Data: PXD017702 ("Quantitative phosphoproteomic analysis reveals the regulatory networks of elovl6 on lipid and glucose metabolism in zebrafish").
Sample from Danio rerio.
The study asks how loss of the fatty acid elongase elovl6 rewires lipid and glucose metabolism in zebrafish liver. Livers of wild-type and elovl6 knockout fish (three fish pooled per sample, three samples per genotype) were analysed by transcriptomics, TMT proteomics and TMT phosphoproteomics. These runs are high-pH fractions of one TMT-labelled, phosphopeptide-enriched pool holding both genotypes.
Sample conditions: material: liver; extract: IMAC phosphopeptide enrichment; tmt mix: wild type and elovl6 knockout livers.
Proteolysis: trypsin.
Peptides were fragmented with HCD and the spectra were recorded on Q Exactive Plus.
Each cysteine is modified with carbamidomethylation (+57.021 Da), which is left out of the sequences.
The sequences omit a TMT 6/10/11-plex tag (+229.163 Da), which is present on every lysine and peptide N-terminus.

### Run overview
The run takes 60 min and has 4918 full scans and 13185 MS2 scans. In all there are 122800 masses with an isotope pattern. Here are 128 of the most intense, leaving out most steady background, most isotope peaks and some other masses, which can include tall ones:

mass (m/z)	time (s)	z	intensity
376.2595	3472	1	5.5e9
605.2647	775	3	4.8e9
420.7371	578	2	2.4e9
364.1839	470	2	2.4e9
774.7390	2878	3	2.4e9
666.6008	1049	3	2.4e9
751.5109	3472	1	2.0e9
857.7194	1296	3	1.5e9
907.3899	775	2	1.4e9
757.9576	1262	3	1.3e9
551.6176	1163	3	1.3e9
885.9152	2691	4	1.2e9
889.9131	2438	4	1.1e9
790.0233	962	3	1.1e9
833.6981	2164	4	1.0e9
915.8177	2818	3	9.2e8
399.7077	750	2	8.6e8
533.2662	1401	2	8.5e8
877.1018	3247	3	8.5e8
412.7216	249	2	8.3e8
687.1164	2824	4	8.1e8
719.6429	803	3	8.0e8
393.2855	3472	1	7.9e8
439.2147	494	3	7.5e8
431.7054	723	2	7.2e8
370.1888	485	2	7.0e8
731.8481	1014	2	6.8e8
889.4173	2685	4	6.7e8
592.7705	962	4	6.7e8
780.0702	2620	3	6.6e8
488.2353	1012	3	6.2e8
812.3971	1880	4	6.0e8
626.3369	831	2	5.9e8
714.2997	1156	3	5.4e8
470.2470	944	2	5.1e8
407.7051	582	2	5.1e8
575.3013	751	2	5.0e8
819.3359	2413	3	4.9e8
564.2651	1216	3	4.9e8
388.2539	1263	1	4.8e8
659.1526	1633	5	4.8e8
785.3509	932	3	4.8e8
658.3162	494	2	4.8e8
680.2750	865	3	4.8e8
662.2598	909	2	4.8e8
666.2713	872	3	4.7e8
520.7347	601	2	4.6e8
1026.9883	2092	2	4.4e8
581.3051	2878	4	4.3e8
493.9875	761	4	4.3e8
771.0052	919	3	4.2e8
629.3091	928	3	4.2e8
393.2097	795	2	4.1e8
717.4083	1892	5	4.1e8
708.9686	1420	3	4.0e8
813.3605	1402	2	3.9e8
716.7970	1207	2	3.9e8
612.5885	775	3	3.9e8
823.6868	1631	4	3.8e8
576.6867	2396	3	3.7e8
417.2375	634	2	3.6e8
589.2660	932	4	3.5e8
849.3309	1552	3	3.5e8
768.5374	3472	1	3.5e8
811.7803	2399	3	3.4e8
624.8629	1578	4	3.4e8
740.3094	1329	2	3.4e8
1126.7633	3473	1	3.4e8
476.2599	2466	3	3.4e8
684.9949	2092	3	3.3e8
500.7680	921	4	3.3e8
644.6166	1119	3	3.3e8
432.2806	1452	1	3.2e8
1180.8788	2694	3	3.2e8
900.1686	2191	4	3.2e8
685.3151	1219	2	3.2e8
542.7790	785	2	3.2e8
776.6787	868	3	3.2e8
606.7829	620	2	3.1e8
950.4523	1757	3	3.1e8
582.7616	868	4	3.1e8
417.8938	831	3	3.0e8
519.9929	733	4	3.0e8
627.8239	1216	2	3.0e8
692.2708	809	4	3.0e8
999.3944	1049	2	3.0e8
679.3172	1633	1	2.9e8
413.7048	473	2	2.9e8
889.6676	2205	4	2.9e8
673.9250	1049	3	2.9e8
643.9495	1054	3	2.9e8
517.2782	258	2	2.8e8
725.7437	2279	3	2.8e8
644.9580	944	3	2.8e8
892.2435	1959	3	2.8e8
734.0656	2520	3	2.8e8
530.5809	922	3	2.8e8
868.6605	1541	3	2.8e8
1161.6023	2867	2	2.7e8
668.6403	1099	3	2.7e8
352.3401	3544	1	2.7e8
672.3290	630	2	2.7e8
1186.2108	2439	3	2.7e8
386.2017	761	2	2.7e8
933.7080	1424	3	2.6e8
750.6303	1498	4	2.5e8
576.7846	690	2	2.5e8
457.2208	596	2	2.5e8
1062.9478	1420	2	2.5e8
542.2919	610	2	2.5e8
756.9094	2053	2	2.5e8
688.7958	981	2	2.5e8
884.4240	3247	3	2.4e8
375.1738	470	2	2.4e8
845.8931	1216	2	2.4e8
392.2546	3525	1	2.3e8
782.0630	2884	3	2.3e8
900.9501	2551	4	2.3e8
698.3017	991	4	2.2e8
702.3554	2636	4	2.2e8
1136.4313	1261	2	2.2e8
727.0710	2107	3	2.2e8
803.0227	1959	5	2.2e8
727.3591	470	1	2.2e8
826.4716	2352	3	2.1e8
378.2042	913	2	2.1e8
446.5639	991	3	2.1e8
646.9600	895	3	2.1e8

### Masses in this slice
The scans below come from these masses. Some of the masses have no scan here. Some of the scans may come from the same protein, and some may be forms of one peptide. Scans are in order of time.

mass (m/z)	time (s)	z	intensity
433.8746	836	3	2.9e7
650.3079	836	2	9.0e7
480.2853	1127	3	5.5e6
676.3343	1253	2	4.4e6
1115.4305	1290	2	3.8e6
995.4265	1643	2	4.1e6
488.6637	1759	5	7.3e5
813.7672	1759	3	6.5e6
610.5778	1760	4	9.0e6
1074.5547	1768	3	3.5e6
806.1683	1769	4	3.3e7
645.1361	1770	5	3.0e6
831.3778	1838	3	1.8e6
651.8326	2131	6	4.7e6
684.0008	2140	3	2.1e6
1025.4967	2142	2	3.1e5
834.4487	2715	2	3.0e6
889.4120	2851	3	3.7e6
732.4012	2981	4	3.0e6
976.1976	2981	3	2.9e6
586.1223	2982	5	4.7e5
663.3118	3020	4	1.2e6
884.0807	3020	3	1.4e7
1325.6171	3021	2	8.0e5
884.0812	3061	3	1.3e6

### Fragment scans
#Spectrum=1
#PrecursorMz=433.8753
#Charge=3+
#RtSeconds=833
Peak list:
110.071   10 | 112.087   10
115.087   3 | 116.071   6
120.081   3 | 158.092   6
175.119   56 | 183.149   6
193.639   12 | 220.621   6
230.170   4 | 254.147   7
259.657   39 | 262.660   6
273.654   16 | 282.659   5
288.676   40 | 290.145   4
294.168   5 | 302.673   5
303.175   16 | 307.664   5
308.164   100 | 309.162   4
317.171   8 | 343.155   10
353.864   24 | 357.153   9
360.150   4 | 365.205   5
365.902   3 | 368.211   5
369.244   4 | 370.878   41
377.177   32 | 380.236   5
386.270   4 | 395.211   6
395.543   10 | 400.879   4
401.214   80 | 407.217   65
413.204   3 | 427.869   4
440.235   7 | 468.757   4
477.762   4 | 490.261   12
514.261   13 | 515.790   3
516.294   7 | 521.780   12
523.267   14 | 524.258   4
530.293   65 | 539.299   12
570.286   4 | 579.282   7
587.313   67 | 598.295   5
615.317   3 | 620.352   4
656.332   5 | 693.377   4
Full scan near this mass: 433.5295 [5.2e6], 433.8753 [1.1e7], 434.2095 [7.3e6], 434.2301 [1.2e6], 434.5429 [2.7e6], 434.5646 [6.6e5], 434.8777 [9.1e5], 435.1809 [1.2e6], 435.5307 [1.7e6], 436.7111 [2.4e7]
Peptide call: RCS[Phospho]PLSDR (very strong, 99%)
Protein: Copper-transporting ATPase 2 (atp7b, A0A8N7T720)
Matched peaks: y1 (175.119), y2 (290.145), y3 (377.177), y4 (490.261), y5 (587.313), b1 (386.270), b1++ (193.639), b2++ (273.654), b3++ (357.153), y1-NH3 (158.092), y3-NH3 (360.150), y5-NH3 (570.286), y6-H3PO4 (656.332), b3-H3PO4 (615.317), b3-H3PO4++ (308.164), b7-H3PO4++ (514.261), precursor-H3PO4+++ (401.214), precursor-H2O+++ (427.869), int(PLSD) (413.204), imm. R-NH3 (112.087), intact tag (230.170)

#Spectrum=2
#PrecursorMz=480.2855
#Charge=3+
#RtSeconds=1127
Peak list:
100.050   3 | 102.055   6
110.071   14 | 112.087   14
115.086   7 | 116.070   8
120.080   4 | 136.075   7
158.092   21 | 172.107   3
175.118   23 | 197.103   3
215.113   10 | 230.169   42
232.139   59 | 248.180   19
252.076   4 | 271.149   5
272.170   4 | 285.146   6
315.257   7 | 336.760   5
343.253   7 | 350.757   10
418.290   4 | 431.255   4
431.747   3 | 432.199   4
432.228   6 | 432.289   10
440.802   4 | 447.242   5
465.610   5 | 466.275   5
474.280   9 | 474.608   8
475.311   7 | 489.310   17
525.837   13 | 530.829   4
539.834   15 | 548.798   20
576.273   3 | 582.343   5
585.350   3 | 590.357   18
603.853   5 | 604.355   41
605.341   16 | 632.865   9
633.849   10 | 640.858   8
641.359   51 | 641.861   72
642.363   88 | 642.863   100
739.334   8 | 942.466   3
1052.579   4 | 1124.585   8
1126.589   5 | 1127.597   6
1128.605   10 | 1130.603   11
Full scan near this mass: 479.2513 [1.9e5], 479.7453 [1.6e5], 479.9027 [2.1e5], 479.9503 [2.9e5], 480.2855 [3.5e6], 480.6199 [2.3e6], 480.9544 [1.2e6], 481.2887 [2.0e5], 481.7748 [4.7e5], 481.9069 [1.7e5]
Peptide call: IKYNTEGR (very strong, 99%)
Protein: WD repeat-containing protein 44 isoform X1 (wdr44, A0AC58JKE7)
Matched peaks: y1 (175.118), y2 (232.139), y5 (576.273), y6 (739.334), y7++ (548.798), b1 (343.253), b2++ (350.757), b3++ (432.289), b4++ (489.310), b5++ (539.834), b6++ (604.355), b7++ (632.865), y1-NH3 (158.092), y2-NH3 (215.113), b5-H2O++ (530.829), a1 (315.257), precursor-H2O+++ (474.280), precursor-NH3+++ (474.608), imm. E (102.055), imm. R-NH3 (112.087), imm. Y (136.075), intact tag (230.169)

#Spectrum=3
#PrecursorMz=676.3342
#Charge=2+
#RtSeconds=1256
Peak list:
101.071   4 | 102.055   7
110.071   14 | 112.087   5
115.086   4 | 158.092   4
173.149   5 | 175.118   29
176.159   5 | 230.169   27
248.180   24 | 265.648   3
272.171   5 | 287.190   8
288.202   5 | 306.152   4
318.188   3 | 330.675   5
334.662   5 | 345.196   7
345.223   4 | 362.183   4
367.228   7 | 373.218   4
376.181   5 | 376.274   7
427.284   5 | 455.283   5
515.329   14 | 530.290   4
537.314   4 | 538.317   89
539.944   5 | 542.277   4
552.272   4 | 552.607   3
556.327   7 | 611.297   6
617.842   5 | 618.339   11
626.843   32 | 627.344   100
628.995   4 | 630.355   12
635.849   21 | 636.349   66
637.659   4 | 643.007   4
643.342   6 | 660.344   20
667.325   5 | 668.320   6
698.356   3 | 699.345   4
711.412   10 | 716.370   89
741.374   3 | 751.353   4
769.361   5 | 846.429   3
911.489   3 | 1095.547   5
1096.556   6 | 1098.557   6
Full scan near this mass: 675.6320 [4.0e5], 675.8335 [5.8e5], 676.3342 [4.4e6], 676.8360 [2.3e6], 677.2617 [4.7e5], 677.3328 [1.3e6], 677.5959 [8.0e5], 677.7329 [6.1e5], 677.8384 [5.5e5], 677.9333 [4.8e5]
Peptide call: GPAT[Phospho]PPPYSR (weak, 55%)
Protein: Na(+)/H(+) exchange regulatory cofactor NHE-RF2 isoform X1 (nherf2, A0A8M3B0F2), if the peptide is right
Matched peaks: y1 (175.118), y6 (716.370), b1 (287.190), b3 (455.283), y1-NH3 (158.092), y6-H2O (698.356), y6-NH3 (699.345), b4-H3PO4 (538.317), a3 (427.284), precursor-H3PO4++ (627.344), precursor-H2O++ (667.325), imm. R-NH3 (112.087), intact tag (230.169)

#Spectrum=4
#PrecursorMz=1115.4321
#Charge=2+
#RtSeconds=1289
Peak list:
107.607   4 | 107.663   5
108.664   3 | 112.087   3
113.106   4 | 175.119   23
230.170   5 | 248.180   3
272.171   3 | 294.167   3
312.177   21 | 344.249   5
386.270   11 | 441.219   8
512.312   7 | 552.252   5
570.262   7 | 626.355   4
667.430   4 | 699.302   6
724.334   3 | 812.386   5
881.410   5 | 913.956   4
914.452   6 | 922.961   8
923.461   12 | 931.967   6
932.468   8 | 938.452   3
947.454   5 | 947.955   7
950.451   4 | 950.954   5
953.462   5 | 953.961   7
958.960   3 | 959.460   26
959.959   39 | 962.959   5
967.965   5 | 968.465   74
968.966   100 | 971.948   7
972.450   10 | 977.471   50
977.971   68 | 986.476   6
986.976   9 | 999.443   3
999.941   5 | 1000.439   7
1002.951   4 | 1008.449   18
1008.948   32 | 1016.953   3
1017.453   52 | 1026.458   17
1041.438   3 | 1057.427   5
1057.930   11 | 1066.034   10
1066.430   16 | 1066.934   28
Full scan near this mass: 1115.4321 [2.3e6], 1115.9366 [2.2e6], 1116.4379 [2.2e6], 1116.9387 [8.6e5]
Peptide call: RGS[Phospho]NSS[Phospho]LCS[Phospho]IEEEHR (weak, 45%) / RGS[Phospho]NS[Phospho]SLCS[Phospho]IEEEHR (weak, 40%)
Too few site-determining ions to place the modification firmly.
Protein: Ral GTPase-activating protein catalytic subunit alpha 2 (ralgapa2, A0A2R8QI48)
Matched peaks (best match): y1 (175.119), y2 (312.177), y3 (441.219), y4 (570.262), y5 (699.302), y6 (812.386), b1 (386.270), b4 (724.334), y2-H2O (294.167), y4-H2O (552.252), y7-H3PO4 (881.410), y8-H3PO4 (1041.438), b3-H3PO4 (512.312), b4-H3PO4 (626.355), imm. R-NH3 (112.087), intact tag (230.170)

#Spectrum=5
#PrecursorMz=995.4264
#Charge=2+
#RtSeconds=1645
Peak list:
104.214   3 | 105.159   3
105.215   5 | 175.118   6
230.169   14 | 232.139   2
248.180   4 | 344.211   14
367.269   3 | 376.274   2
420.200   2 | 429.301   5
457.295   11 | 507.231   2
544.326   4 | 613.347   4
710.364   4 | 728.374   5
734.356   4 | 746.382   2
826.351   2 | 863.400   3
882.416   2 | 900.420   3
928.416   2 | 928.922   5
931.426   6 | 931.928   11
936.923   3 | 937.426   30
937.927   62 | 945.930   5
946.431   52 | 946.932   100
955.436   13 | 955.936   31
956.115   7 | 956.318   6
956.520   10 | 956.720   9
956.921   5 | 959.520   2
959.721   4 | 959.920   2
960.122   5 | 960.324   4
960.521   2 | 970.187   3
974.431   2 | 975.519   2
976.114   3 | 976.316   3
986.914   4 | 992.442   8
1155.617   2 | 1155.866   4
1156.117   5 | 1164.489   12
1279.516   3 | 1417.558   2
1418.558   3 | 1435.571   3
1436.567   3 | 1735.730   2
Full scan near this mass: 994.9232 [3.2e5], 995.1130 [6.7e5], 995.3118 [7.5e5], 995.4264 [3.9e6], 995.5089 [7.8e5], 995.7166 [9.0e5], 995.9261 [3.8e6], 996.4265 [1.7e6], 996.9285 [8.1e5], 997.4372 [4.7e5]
Peptide call: NISS[Phospho]DGDEENLSGGMR (strong, 95%)
Protein: Si:ch211-262h13.3 (si:ch211-262h13.3, Q1LUV1)
Matched peaks: y1 (175.118), y4 (420.200), y5 (507.231), y7 (734.356), y8 (863.400), y9 (992.442), y11 (1164.489), y12 (1279.516), b1 (344.211), b2 (457.295), b3 (544.326), b5 (826.351), y9-H2O (974.431), y14-H3PO4 (1435.571), b4-H3PO4 (613.347), b5-H3PO4 (728.374), b7-H3PO4 (900.420), a2 (429.301), precursor-H3PO4++ (946.431), precursor-NH3++ (986.914), intact tag (230.169), precursor-H3PO4++ M+1 (946.932), y14-H3PO4 M+1 (1436.567)

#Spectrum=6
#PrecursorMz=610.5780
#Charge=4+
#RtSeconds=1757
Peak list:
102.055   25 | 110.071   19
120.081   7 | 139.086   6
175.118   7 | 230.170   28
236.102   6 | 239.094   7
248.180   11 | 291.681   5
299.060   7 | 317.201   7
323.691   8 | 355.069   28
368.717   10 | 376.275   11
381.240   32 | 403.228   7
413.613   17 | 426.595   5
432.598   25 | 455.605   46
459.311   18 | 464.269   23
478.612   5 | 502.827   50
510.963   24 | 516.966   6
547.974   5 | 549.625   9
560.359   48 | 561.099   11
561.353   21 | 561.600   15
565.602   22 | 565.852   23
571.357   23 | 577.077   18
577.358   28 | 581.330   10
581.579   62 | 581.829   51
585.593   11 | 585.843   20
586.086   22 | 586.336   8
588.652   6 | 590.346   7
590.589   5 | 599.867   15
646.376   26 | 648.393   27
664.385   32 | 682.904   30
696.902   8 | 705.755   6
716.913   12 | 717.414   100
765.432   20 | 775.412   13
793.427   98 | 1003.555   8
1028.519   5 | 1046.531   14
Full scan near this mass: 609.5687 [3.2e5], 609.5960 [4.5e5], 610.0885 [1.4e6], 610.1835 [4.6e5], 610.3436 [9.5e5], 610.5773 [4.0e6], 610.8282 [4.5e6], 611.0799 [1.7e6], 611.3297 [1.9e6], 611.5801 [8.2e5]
Peptide call: SFLSEPSS[Phospho]PGHSKPSK (strong, 95%)
Protein: Protein virilizer homolog isoform X1 (virma, A0A8M2B4B7)
Matched peaks: y1 (376.275), y3 (560.359), y4++ (459.311), y5++ (502.827), y6++ (571.357), y6+++ (381.240), y7++ (599.867), y8++ (648.393), y8+++ (432.598), y10++ (775.412), y11+++ (549.625), b1 (317.201), b2 (464.269), b3 (577.358), b4 (664.385), b5 (793.427), y9-H3PO4++ (682.904), b4-H2O (646.376), b8-H3PO4 (1046.531), a5 (765.432), precursor-H3PO4++++ (586.086), imm. E (102.055), imm. H (110.071), imm. F (120.081), intact tag (230.170), precursor-H3PO4++++ M+1 (586.336)

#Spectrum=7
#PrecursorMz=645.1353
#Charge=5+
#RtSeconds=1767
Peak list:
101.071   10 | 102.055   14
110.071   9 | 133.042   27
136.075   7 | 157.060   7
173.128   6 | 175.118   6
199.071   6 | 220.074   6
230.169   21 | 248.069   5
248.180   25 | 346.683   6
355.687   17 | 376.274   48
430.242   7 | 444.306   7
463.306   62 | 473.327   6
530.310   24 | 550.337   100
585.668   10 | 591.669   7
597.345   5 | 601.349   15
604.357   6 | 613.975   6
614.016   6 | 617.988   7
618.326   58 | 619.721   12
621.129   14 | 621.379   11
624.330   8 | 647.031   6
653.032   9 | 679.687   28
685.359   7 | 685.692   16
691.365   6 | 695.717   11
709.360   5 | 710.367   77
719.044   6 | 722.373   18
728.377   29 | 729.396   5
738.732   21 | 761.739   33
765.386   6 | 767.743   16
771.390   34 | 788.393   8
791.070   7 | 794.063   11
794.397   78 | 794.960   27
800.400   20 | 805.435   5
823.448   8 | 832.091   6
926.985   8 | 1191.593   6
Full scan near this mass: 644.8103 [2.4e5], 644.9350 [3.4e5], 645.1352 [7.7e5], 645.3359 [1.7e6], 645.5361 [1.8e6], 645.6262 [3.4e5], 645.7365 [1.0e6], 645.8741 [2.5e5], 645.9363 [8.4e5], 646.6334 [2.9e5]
Peptide call: IKYNTEGRVS[Phospho]PSPSQESLCSSK (strong, 90%)
Protein: WD repeat-containing protein 44 isoform X1 (wdr44, A0AC58JKE7)
Matched peaks: y1 (376.274), y2 (463.306), y3 (550.337), y4 (710.367), y4++ (355.687), y5 (823.448), b6++ (604.357), b12+++ (624.330), b14+++ (685.692), b15+++ (728.377), b16+++ (771.390), b17+++ (800.400), y4-H2O++ (346.683), y5-H2O (805.435), b10-H3PO4++ (794.960), b12-H2O++ (926.985), b17-NH3++ (1191.593), int(CS-CO) (220.074), int(CS) (248.069), imm. Q (101.071), imm. E (102.055), imm. C(cam) (133.042), imm. Y (136.075), intact tag (230.169)

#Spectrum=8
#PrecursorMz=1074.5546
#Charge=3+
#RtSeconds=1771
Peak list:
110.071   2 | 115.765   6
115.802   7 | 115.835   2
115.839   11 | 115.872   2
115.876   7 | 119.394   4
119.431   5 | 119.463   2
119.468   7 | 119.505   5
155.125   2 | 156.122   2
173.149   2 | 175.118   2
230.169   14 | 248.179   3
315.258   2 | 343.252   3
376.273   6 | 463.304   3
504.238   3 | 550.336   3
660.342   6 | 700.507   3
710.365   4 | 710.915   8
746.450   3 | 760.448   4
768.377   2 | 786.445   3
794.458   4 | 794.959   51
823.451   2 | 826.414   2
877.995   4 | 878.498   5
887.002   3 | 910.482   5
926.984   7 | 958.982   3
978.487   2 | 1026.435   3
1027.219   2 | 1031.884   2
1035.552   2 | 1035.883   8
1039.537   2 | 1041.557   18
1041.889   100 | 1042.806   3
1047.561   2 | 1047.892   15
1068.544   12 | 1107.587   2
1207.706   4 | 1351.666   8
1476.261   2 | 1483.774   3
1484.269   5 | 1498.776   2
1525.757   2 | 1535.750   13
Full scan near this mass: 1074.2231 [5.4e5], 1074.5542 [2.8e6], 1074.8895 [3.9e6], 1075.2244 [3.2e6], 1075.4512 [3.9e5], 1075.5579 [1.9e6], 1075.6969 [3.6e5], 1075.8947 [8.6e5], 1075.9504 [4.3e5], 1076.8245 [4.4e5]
The same neutral mass as scan 7, in a different charge state and at about the same time. The peaks in common include scan 7's y1, y2, y3, y4 and y5.
Peptide call: IKYNTEGRVS[Phospho]PSPSQESLCSSK (very strong, 99%)
Protein: WD repeat-containing protein 44 isoform X1 (wdr44, A0AC58JKE7)
Matched peaks: y1 (376.273), y2 (463.304), y3 (550.336), y4 (710.365), y5 (823.451), y6 (910.482), y10 (1351.666), y12 (1535.750), y12++ (768.377), b1 (343.252), b2 (700.507), b6 (1207.706), b8++ (710.915), b9++ (760.448), y16-H3PO4++ (958.982), b10-H3PO4++ (794.959), b12-H3PO4++ (887.002), b12-H2O++ (926.984), b16-H3PO4++ (1107.587), a1 (315.258), precursor-H3PO4+++ (1041.889), precursor-H2O+++ (1068.544), intact tag (230.169)

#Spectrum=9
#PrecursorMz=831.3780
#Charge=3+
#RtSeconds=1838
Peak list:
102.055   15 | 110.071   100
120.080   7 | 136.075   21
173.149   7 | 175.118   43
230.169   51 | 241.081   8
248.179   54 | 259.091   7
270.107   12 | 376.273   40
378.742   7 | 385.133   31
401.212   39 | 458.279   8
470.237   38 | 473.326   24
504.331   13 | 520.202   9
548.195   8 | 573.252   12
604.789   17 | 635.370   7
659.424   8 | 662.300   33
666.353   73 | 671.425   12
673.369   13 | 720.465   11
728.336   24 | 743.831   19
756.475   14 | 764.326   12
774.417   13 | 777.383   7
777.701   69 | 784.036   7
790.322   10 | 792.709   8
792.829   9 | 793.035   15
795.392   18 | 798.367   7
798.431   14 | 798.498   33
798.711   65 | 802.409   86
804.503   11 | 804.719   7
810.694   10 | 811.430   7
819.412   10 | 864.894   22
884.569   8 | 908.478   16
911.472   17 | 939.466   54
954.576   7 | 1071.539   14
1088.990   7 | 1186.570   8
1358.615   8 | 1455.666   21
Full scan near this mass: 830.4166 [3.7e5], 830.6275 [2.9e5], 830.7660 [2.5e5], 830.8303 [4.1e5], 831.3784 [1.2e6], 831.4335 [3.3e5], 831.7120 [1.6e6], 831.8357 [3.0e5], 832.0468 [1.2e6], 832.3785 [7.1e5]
Peptide call: VENTEHPGDDYLEPVS[Phospho]PER (very strong, 99%)
Protein: Protein virilizer homolog isoform X1 (virma, A0A8M2B4B7)
Matched peaks: y1 (175.118), y3 (401.212), y6 (764.326), b2 (458.279), b4 (673.369), b5 (802.409), b6 (939.466), b6++ (470.237), b9++ (604.789), b10++ (662.300), b11++ (743.831), b13++ (864.894), y6-H3PO4 (666.353), y7-H3PO4 (795.392), y8-H3PO4 (908.478), y9-H3PO4 (1071.539), y10-H3PO4 (1186.570), y12-H3PO4 (1358.615), y13-H3PO4 (1455.666), y13-H3PO4++ (728.336), a5 (774.417), a6 (911.472), precursor-H3PO4+++ (798.711), int(PGD) (270.107), int(PGDD) (385.133), int(PGDDY) (548.195), imm. E (102.055), imm. H (110.071), imm. Y (136.075), intact tag (230.169)

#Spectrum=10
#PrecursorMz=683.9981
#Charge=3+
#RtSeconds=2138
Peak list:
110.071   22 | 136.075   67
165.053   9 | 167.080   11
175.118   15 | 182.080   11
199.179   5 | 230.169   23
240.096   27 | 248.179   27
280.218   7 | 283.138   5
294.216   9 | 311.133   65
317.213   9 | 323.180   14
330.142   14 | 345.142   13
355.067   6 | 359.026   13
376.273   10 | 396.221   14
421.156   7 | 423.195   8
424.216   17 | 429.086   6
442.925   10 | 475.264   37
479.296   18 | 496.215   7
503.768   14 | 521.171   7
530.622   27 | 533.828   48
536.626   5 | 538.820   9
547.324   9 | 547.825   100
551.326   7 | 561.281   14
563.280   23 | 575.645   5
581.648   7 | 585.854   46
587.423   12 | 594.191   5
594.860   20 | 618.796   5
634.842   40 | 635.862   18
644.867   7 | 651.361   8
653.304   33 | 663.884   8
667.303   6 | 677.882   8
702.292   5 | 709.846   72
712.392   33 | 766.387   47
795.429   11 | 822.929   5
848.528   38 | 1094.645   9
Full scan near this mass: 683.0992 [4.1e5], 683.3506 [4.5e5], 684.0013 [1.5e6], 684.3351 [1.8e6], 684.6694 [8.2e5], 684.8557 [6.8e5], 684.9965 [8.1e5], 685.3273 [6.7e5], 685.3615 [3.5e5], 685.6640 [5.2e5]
Peptide call: KPWSHPYS[Phospho]PSYY (very strong, 98%)
Protein: Heterogeneous nuclear ribonucleoprotein U isoform X1 (hnrnpua, E7F3J2)
Matched peaks: y1 (182.080), y2 (345.142), b1 (587.423), b1++ (294.216), b4++ (479.296), b5 (1094.645), b5++ (547.825), b7++ (677.882), b5-H2O++ (538.820), b8-H3PO4++ (712.392), imm. H (110.071), imm. Y (136.075), intact tag (230.169)

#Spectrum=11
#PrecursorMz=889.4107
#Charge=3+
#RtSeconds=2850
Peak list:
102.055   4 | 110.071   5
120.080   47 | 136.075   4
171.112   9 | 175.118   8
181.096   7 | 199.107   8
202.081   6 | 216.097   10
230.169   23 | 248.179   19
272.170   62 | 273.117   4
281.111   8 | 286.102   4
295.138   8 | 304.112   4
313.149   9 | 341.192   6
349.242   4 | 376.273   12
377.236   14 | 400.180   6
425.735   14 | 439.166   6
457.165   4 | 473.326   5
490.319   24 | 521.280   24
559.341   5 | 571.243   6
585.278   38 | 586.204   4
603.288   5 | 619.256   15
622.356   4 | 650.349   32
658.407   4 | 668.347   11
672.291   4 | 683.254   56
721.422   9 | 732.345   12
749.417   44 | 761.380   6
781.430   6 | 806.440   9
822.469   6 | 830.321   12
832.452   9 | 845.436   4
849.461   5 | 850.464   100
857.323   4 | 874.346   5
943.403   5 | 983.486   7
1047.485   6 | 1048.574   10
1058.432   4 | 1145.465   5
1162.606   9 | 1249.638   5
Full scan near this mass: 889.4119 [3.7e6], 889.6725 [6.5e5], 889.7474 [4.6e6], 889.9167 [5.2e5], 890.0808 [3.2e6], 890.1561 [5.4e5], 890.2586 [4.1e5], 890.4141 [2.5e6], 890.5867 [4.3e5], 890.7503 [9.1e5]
Peptide call: FICVTPTNSGNTSDLFPM[Oxidation]S[Phospho]PR (very strong, 99%)
Protein: Signal transducer and activator of transcription (stat3, A0A8M2BAX1)
Matched peaks: y1 (175.118), y2 (272.170), y3 (439.166), y4 (586.204), y5 (683.254), y6 (830.321), y7 (943.403), y8 (1058.432), y9 (1145.465), b1 (377.236), b2 (490.319), b3 (650.349), b4 (749.417), b5 (850.464), b8 (1162.606), b9 (1249.638), y3-H3PO4 (341.192), y5-H3PO4 (585.278), y5-CH4SO (619.256), y6-H3PO4 (732.345), y7-H3PO4 (845.436), y9-H3PO4 (1047.485), b5-H2O (832.452), a1 (349.242), a3 (622.356), a4 (721.422), a5 (822.469), int(TP-CO) (171.112), int(TP-H2O) (181.096), int(TP) (199.107), int(NS) (202.081), int(TN) (216.097), int(GNT) (273.117), int(TSD-H2O) (286.102), int(PTN-H2O) (295.138), int(TSD) (304.112), int(PTN) (313.149), int(PTNS) (400.180), int(PTNSGN) (571.243), imm. F (120.080), intact tag (230.169)

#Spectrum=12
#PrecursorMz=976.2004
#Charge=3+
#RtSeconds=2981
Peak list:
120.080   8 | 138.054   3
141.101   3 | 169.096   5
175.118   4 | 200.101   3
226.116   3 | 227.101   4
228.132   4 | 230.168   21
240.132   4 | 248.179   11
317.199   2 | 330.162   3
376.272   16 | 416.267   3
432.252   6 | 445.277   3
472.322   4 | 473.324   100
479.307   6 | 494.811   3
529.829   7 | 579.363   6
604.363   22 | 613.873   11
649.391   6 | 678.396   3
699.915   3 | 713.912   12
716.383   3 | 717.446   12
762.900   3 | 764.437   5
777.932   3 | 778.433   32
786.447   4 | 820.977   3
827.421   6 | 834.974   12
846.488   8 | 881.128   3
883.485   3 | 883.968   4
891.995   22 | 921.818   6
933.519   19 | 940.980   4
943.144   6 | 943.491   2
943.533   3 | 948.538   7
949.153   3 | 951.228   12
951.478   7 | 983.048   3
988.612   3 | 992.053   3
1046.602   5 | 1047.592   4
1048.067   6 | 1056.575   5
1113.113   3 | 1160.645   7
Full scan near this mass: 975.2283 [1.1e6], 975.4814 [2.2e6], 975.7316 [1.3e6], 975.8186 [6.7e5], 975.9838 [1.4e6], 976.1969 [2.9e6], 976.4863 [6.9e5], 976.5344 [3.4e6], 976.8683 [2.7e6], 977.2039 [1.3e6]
Peptide call: QKLETVS[Phospho]AEEINLSELMPK (very strong, 99%)
Protein: Exosome RNA helicase MTR4 (mtrex, Q6P7X6)
Matched peaks: y1 (376.272), y2 (473.324), y3 (604.363), y4 (717.446), y5 (846.488), y6 (933.519), y7 (1046.602), y8 (1160.645), b4++ (479.307), b5++ (529.829), b6++ (579.363), b9++ (762.900), b10++ (827.421), b11++ (883.968), b12++ (940.980), b7-H3PO4++ (613.873), b8-H3PO4++ (649.391), b9-H3PO4++ (713.912), b10-H3PO4++ (778.433), b11-H3PO4++ (834.974), b12-H3PO4++ (891.995), b13-H3PO4++ (948.538), b14-H3PO4++ (992.053), b15-H3PO4++ (1056.575), b16-H3PO4++ (1113.113), precursor-H3PO4+++ (943.533), int(IN) (228.132), int(ETV) (330.162), intact tag (230.168)

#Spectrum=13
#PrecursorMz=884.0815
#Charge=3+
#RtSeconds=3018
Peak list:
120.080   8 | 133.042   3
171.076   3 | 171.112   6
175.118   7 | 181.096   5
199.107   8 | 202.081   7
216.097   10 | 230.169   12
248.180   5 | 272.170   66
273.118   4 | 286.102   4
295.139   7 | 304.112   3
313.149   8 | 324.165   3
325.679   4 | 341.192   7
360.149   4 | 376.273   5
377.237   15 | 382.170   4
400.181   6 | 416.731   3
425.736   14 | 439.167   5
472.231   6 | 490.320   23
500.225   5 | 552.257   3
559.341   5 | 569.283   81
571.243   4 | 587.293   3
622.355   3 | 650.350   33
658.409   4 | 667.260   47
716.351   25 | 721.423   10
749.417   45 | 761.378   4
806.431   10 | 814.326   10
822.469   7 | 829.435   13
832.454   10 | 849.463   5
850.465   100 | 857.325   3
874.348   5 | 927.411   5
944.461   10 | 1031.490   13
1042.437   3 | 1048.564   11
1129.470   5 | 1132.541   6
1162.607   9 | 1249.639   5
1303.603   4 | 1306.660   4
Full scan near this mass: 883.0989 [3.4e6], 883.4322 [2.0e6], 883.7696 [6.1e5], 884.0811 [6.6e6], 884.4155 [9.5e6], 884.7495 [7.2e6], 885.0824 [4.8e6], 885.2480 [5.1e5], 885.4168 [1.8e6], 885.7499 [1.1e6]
Against scan 11, the neutral mass is about 15.99 Da lighter. Recurring here: scan 11's b3, b4, b5, b8, b9, y1, y2 and y3. Moved by the same mass: scan 11's y5 to 667.260, y6 to 814.326, y7 to 927.411, y8 to 1042.437, y9 to 1129.470.
Peptide call: FICVTPTNSGNTSDLFPMS[Phospho]PR (very strong, 99%)
Protein: Signal transducer and activator of transcription (stat3, A0A8M2BAX1)
Matched peaks: y1 (175.118), y2 (272.170), y3 (439.167), y5 (667.260), y6 (814.326), y7 (927.411), y8 (1042.437), y9 (1129.470), b1 (377.237), b2 (490.320), b3 (650.350), b4 (749.417), b5 (850.465), b7 (1048.564), b8 (1162.607), b9 (1249.639), b10 (1306.660), y3-H3PO4 (341.192), y4-H3PO4 (472.231), y5-H3PO4 (569.283), y6-H3PO4 (716.351), y7-H3PO4 (829.435), y8-H3PO4 (944.461), y9-H3PO4 (1031.490), y10-H3PO4 (1132.541), y12-H3PO4 (1303.603), b5-H2O (832.454), a3 (622.355), a4 (721.423), a5 (822.469), int(TP-CO) (171.112), int(TP-H2O) (181.096), int(TP) (199.107), int(NS) (202.081), int(TN) (216.097), int(GNT) (273.118), int(TSD-H2O) (286.102), int(PTN-H2O) (295.139), int(TSD) (304.112), int(PTN) (313.149), int(TNSG) (360.149), int(PTNS) (400.181), int(PTNSGN) (571.243), imm. F (120.080), imm. C(cam) (133.042), intact tag (230.169)

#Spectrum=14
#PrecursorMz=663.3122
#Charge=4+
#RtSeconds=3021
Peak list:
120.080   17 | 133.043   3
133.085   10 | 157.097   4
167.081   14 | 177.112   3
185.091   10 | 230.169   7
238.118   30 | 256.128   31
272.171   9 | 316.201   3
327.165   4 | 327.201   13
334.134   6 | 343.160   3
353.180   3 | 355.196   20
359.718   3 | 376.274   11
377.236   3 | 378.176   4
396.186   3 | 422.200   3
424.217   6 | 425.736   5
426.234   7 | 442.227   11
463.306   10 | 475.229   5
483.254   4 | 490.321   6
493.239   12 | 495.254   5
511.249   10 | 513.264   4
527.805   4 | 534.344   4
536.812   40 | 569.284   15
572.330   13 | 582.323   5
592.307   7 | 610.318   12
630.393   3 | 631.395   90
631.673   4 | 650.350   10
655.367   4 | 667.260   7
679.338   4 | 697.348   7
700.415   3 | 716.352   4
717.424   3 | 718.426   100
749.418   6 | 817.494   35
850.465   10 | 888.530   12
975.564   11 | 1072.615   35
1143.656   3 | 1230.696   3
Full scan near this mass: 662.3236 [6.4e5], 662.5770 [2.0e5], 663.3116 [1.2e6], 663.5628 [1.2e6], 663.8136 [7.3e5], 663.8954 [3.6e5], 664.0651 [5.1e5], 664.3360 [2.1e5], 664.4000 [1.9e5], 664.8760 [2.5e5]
Same neutral mass as scan 13, in a different charge state and at about the same time. Shared peaks include scan 13's b1, b2, b3, b4, b5, y2 and y5.
Peptide call: FICVTPTNSGNTSDLFPMS[Phospho]PR (strong, 90%)
Protein: Signal transducer and activator of transcription (stat3, A0A8M2BAX1)
Matched peaks: y2 (272.171), y5 (667.260), y5++ (334.134), b1 (377.236), b2 (490.321), b3 (650.350), b4 (749.418), b5 (850.465), y5-H3PO4 (569.284), y6-H3PO4 (716.352), imm. F (120.080), imm. C(cam) (133.043), intact tag (230.169)

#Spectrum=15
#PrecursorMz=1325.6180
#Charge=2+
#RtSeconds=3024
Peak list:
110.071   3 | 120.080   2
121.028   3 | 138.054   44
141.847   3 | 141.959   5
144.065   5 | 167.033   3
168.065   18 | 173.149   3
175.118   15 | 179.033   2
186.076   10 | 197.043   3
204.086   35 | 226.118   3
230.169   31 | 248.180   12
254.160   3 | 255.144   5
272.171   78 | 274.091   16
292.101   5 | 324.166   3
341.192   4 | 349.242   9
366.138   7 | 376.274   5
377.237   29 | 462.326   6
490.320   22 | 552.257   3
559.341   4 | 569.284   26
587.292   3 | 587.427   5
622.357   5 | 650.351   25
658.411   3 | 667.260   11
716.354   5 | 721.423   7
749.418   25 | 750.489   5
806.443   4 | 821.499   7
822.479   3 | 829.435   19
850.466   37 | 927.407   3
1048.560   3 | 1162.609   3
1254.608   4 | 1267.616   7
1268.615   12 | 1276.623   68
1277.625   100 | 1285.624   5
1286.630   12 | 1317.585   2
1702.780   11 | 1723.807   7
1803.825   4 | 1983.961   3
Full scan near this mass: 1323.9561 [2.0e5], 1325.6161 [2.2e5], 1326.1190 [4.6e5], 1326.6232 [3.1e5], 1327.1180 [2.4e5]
The same neutral mass as scan 13, at another charge and at about the same time. Recurring here: scan 13's b4, b5, b7, b8, y1, y2, y5 and y7.
Peptide call: FICVTPTNSGNTSDLFPMS[Phospho]PR (very strong, 99%)
Protein: Signal transducer and activator of transcription (stat3, A0A8M2BAX1)
Matched peaks: y1 (175.118), y2 (272.171), y5 (667.260), y7 (927.407), b1 (377.237), b2 (490.320), b3 (650.351), b4 (749.418), b5 (850.466), b7 (1048.560), b8 (1162.609), b14 (1723.807), b16 (1983.961), y2-H2O (254.160), y2-NH3 (255.144), y3-H3PO4 (341.192), y5-H3PO4 (569.284), y6-H3PO4 (716.354), y7-H3PO4 (829.435), y16-H3PO4 (1702.780), y17-H3PO4 (1803.825), a1 (349.242), a2 (462.326), a3 (622.357), a4 (721.423), precursor-H3PO4++ (1276.623), imm. F (120.080), intact tag (230.169)

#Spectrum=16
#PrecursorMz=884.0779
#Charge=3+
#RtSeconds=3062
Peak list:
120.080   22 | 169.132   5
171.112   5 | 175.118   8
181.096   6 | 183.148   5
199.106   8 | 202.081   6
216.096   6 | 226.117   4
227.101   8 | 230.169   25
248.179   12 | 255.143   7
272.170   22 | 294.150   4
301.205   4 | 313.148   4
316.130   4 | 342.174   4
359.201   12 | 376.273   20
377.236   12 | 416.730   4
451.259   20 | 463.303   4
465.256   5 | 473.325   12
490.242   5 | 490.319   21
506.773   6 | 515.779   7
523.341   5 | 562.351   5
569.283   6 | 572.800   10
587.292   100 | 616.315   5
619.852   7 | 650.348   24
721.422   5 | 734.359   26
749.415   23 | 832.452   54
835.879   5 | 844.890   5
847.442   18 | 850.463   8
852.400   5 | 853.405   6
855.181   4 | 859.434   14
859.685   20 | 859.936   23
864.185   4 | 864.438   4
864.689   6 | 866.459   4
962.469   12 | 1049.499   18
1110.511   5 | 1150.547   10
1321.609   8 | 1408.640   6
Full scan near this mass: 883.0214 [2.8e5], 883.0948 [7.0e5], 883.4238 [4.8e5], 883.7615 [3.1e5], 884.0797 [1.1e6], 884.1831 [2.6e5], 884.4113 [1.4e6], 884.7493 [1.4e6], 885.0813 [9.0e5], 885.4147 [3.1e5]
Same neutral mass as scan 14, in a different charge state. A modification may sit on another residue here, which would move the fragments between the two sites. The peaks in common include that scan's b1, b2, b3, b4 and y2.
Peptide call: FICVT[Phospho]PTNSGNTSDLFPMSPR (strong, 95%)
Protein: Signal transducer and activator of transcription (stat3, A0A8M2BAX1)
Matched peaks: y1 (175.118), y2 (272.170), y3 (359.201), y4 (490.242), y5 (587.292), y5++ (294.150), y6 (734.359), y7 (847.442), y8 (962.469), y9 (1049.499), y10 (1150.547), y12 (1321.609), y13 (1408.640), b1 (377.236), b2 (490.319), b3 (650.348), b4 (749.415), y2-NH3 (255.143), y3-NH3 (342.174), y5-H2O (569.283), b5-H3PO4 (832.452), b7-H2O (1110.511), a4 (721.422), int(PT-CO) (171.112), int(PT-H2O) (181.096), int(PT) (199.106), int(NS) (202.081), int(TN) (216.096), int(PTN) (313.148), int(PMS) (316.130), imm. F (120.080), intact tag (230.169)

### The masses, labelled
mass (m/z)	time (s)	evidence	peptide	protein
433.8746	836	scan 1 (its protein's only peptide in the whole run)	RCS[Phospho]PLSDR	atp7b (rests on one peptide)
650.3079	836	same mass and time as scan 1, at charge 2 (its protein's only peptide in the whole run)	RCS[Phospho]PLSDR	atp7b (rests on one peptide)
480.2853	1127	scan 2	IKYNTEGR	wdr44
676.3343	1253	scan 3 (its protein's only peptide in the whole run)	GPAT[Phospho]PPPYSR (uncertain)	nherf2, if the peptide is right (rests on one peptide)
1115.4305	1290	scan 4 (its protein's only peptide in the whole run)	RGS[Phospho]NSS[Phospho]LCS[Phospho]IEEEHR (site uncertain)	ralgapa2 (rests on one peptide)
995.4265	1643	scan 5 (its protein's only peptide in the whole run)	NISS[Phospho]DGDEENLSGGMR	si:ch211-262h13.3 (rests on one peptide)
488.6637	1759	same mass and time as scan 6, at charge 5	SFLSEPSS[Phospho]PGHSKPSK	virma
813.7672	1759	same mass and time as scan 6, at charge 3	SFLSEPSS[Phospho]PGHSKPSK	virma
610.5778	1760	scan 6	SFLSEPSS[Phospho]PGHSKPSK	virma
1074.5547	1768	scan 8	IKYNTEGRVS[Phospho]PSPSQESLCSSK	wdr44
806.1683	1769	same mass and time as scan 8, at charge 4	IKYNTEGRVS[Phospho]PSPSQESLCSSK	wdr44
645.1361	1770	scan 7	IKYNTEGRVS[Phospho]PSPSQESLCSSK	wdr44
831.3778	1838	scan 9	VENTEHPGDDYLEPVS[Phospho]PER	virma
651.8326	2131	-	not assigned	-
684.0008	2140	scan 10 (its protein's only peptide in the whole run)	KPWSHPYS[Phospho]PSYY	hnrnpua (rests on one peptide)
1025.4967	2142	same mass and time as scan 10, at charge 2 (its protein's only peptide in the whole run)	KPWSHPYS[Phospho]PSYY	hnrnpua (rests on one peptide)
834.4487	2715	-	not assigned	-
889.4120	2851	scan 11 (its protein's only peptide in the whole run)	FICVTPTNSGNTSDLFPM[Oxidation]S[Phospho]PR	stat3 (rests on one peptide)
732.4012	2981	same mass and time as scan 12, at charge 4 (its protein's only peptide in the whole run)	QKLETVS[Phospho]AEEINLSELMPK	mtrex (rests on one peptide)
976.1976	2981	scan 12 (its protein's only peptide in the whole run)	QKLETVS[Phospho]AEEINLSELMPK	mtrex (rests on one peptide)
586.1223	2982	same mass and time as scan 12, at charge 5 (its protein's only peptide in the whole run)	QKLETVS[Phospho]AEEINLSELMPK	mtrex (rests on one peptide)
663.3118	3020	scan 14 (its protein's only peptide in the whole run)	FICVTPTNSGNTSDLFPMS[Phospho]PR	stat3 (rests on one peptide)
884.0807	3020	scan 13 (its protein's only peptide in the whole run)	FICVTPTNSGNTSDLFPMS[Phospho]PR	stat3 (rests on one peptide)
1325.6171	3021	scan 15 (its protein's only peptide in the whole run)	FICVTPTNSGNTSDLFPMS[Phospho]PR	stat3 (rests on one peptide)
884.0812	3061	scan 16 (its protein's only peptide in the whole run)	FICVT[Phospho]PTNSGNTSDLFPMSPR	stat3 (rests on one peptide)

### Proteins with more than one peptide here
- Scans 2, 7 and 8: 2 peptides of WD repeat-containing protein 44 isoform X1 (wdr44, A0AC58JKE7). These scans cover residues 544-565 of its 904 residues.
- Scans 6 and 9: 2 peptides of Protein virilizer homolog isoform X1 (virma, A0A8M2B4B7). These scans cover residues 206-224 and 1591-1606 of its 1850 residues.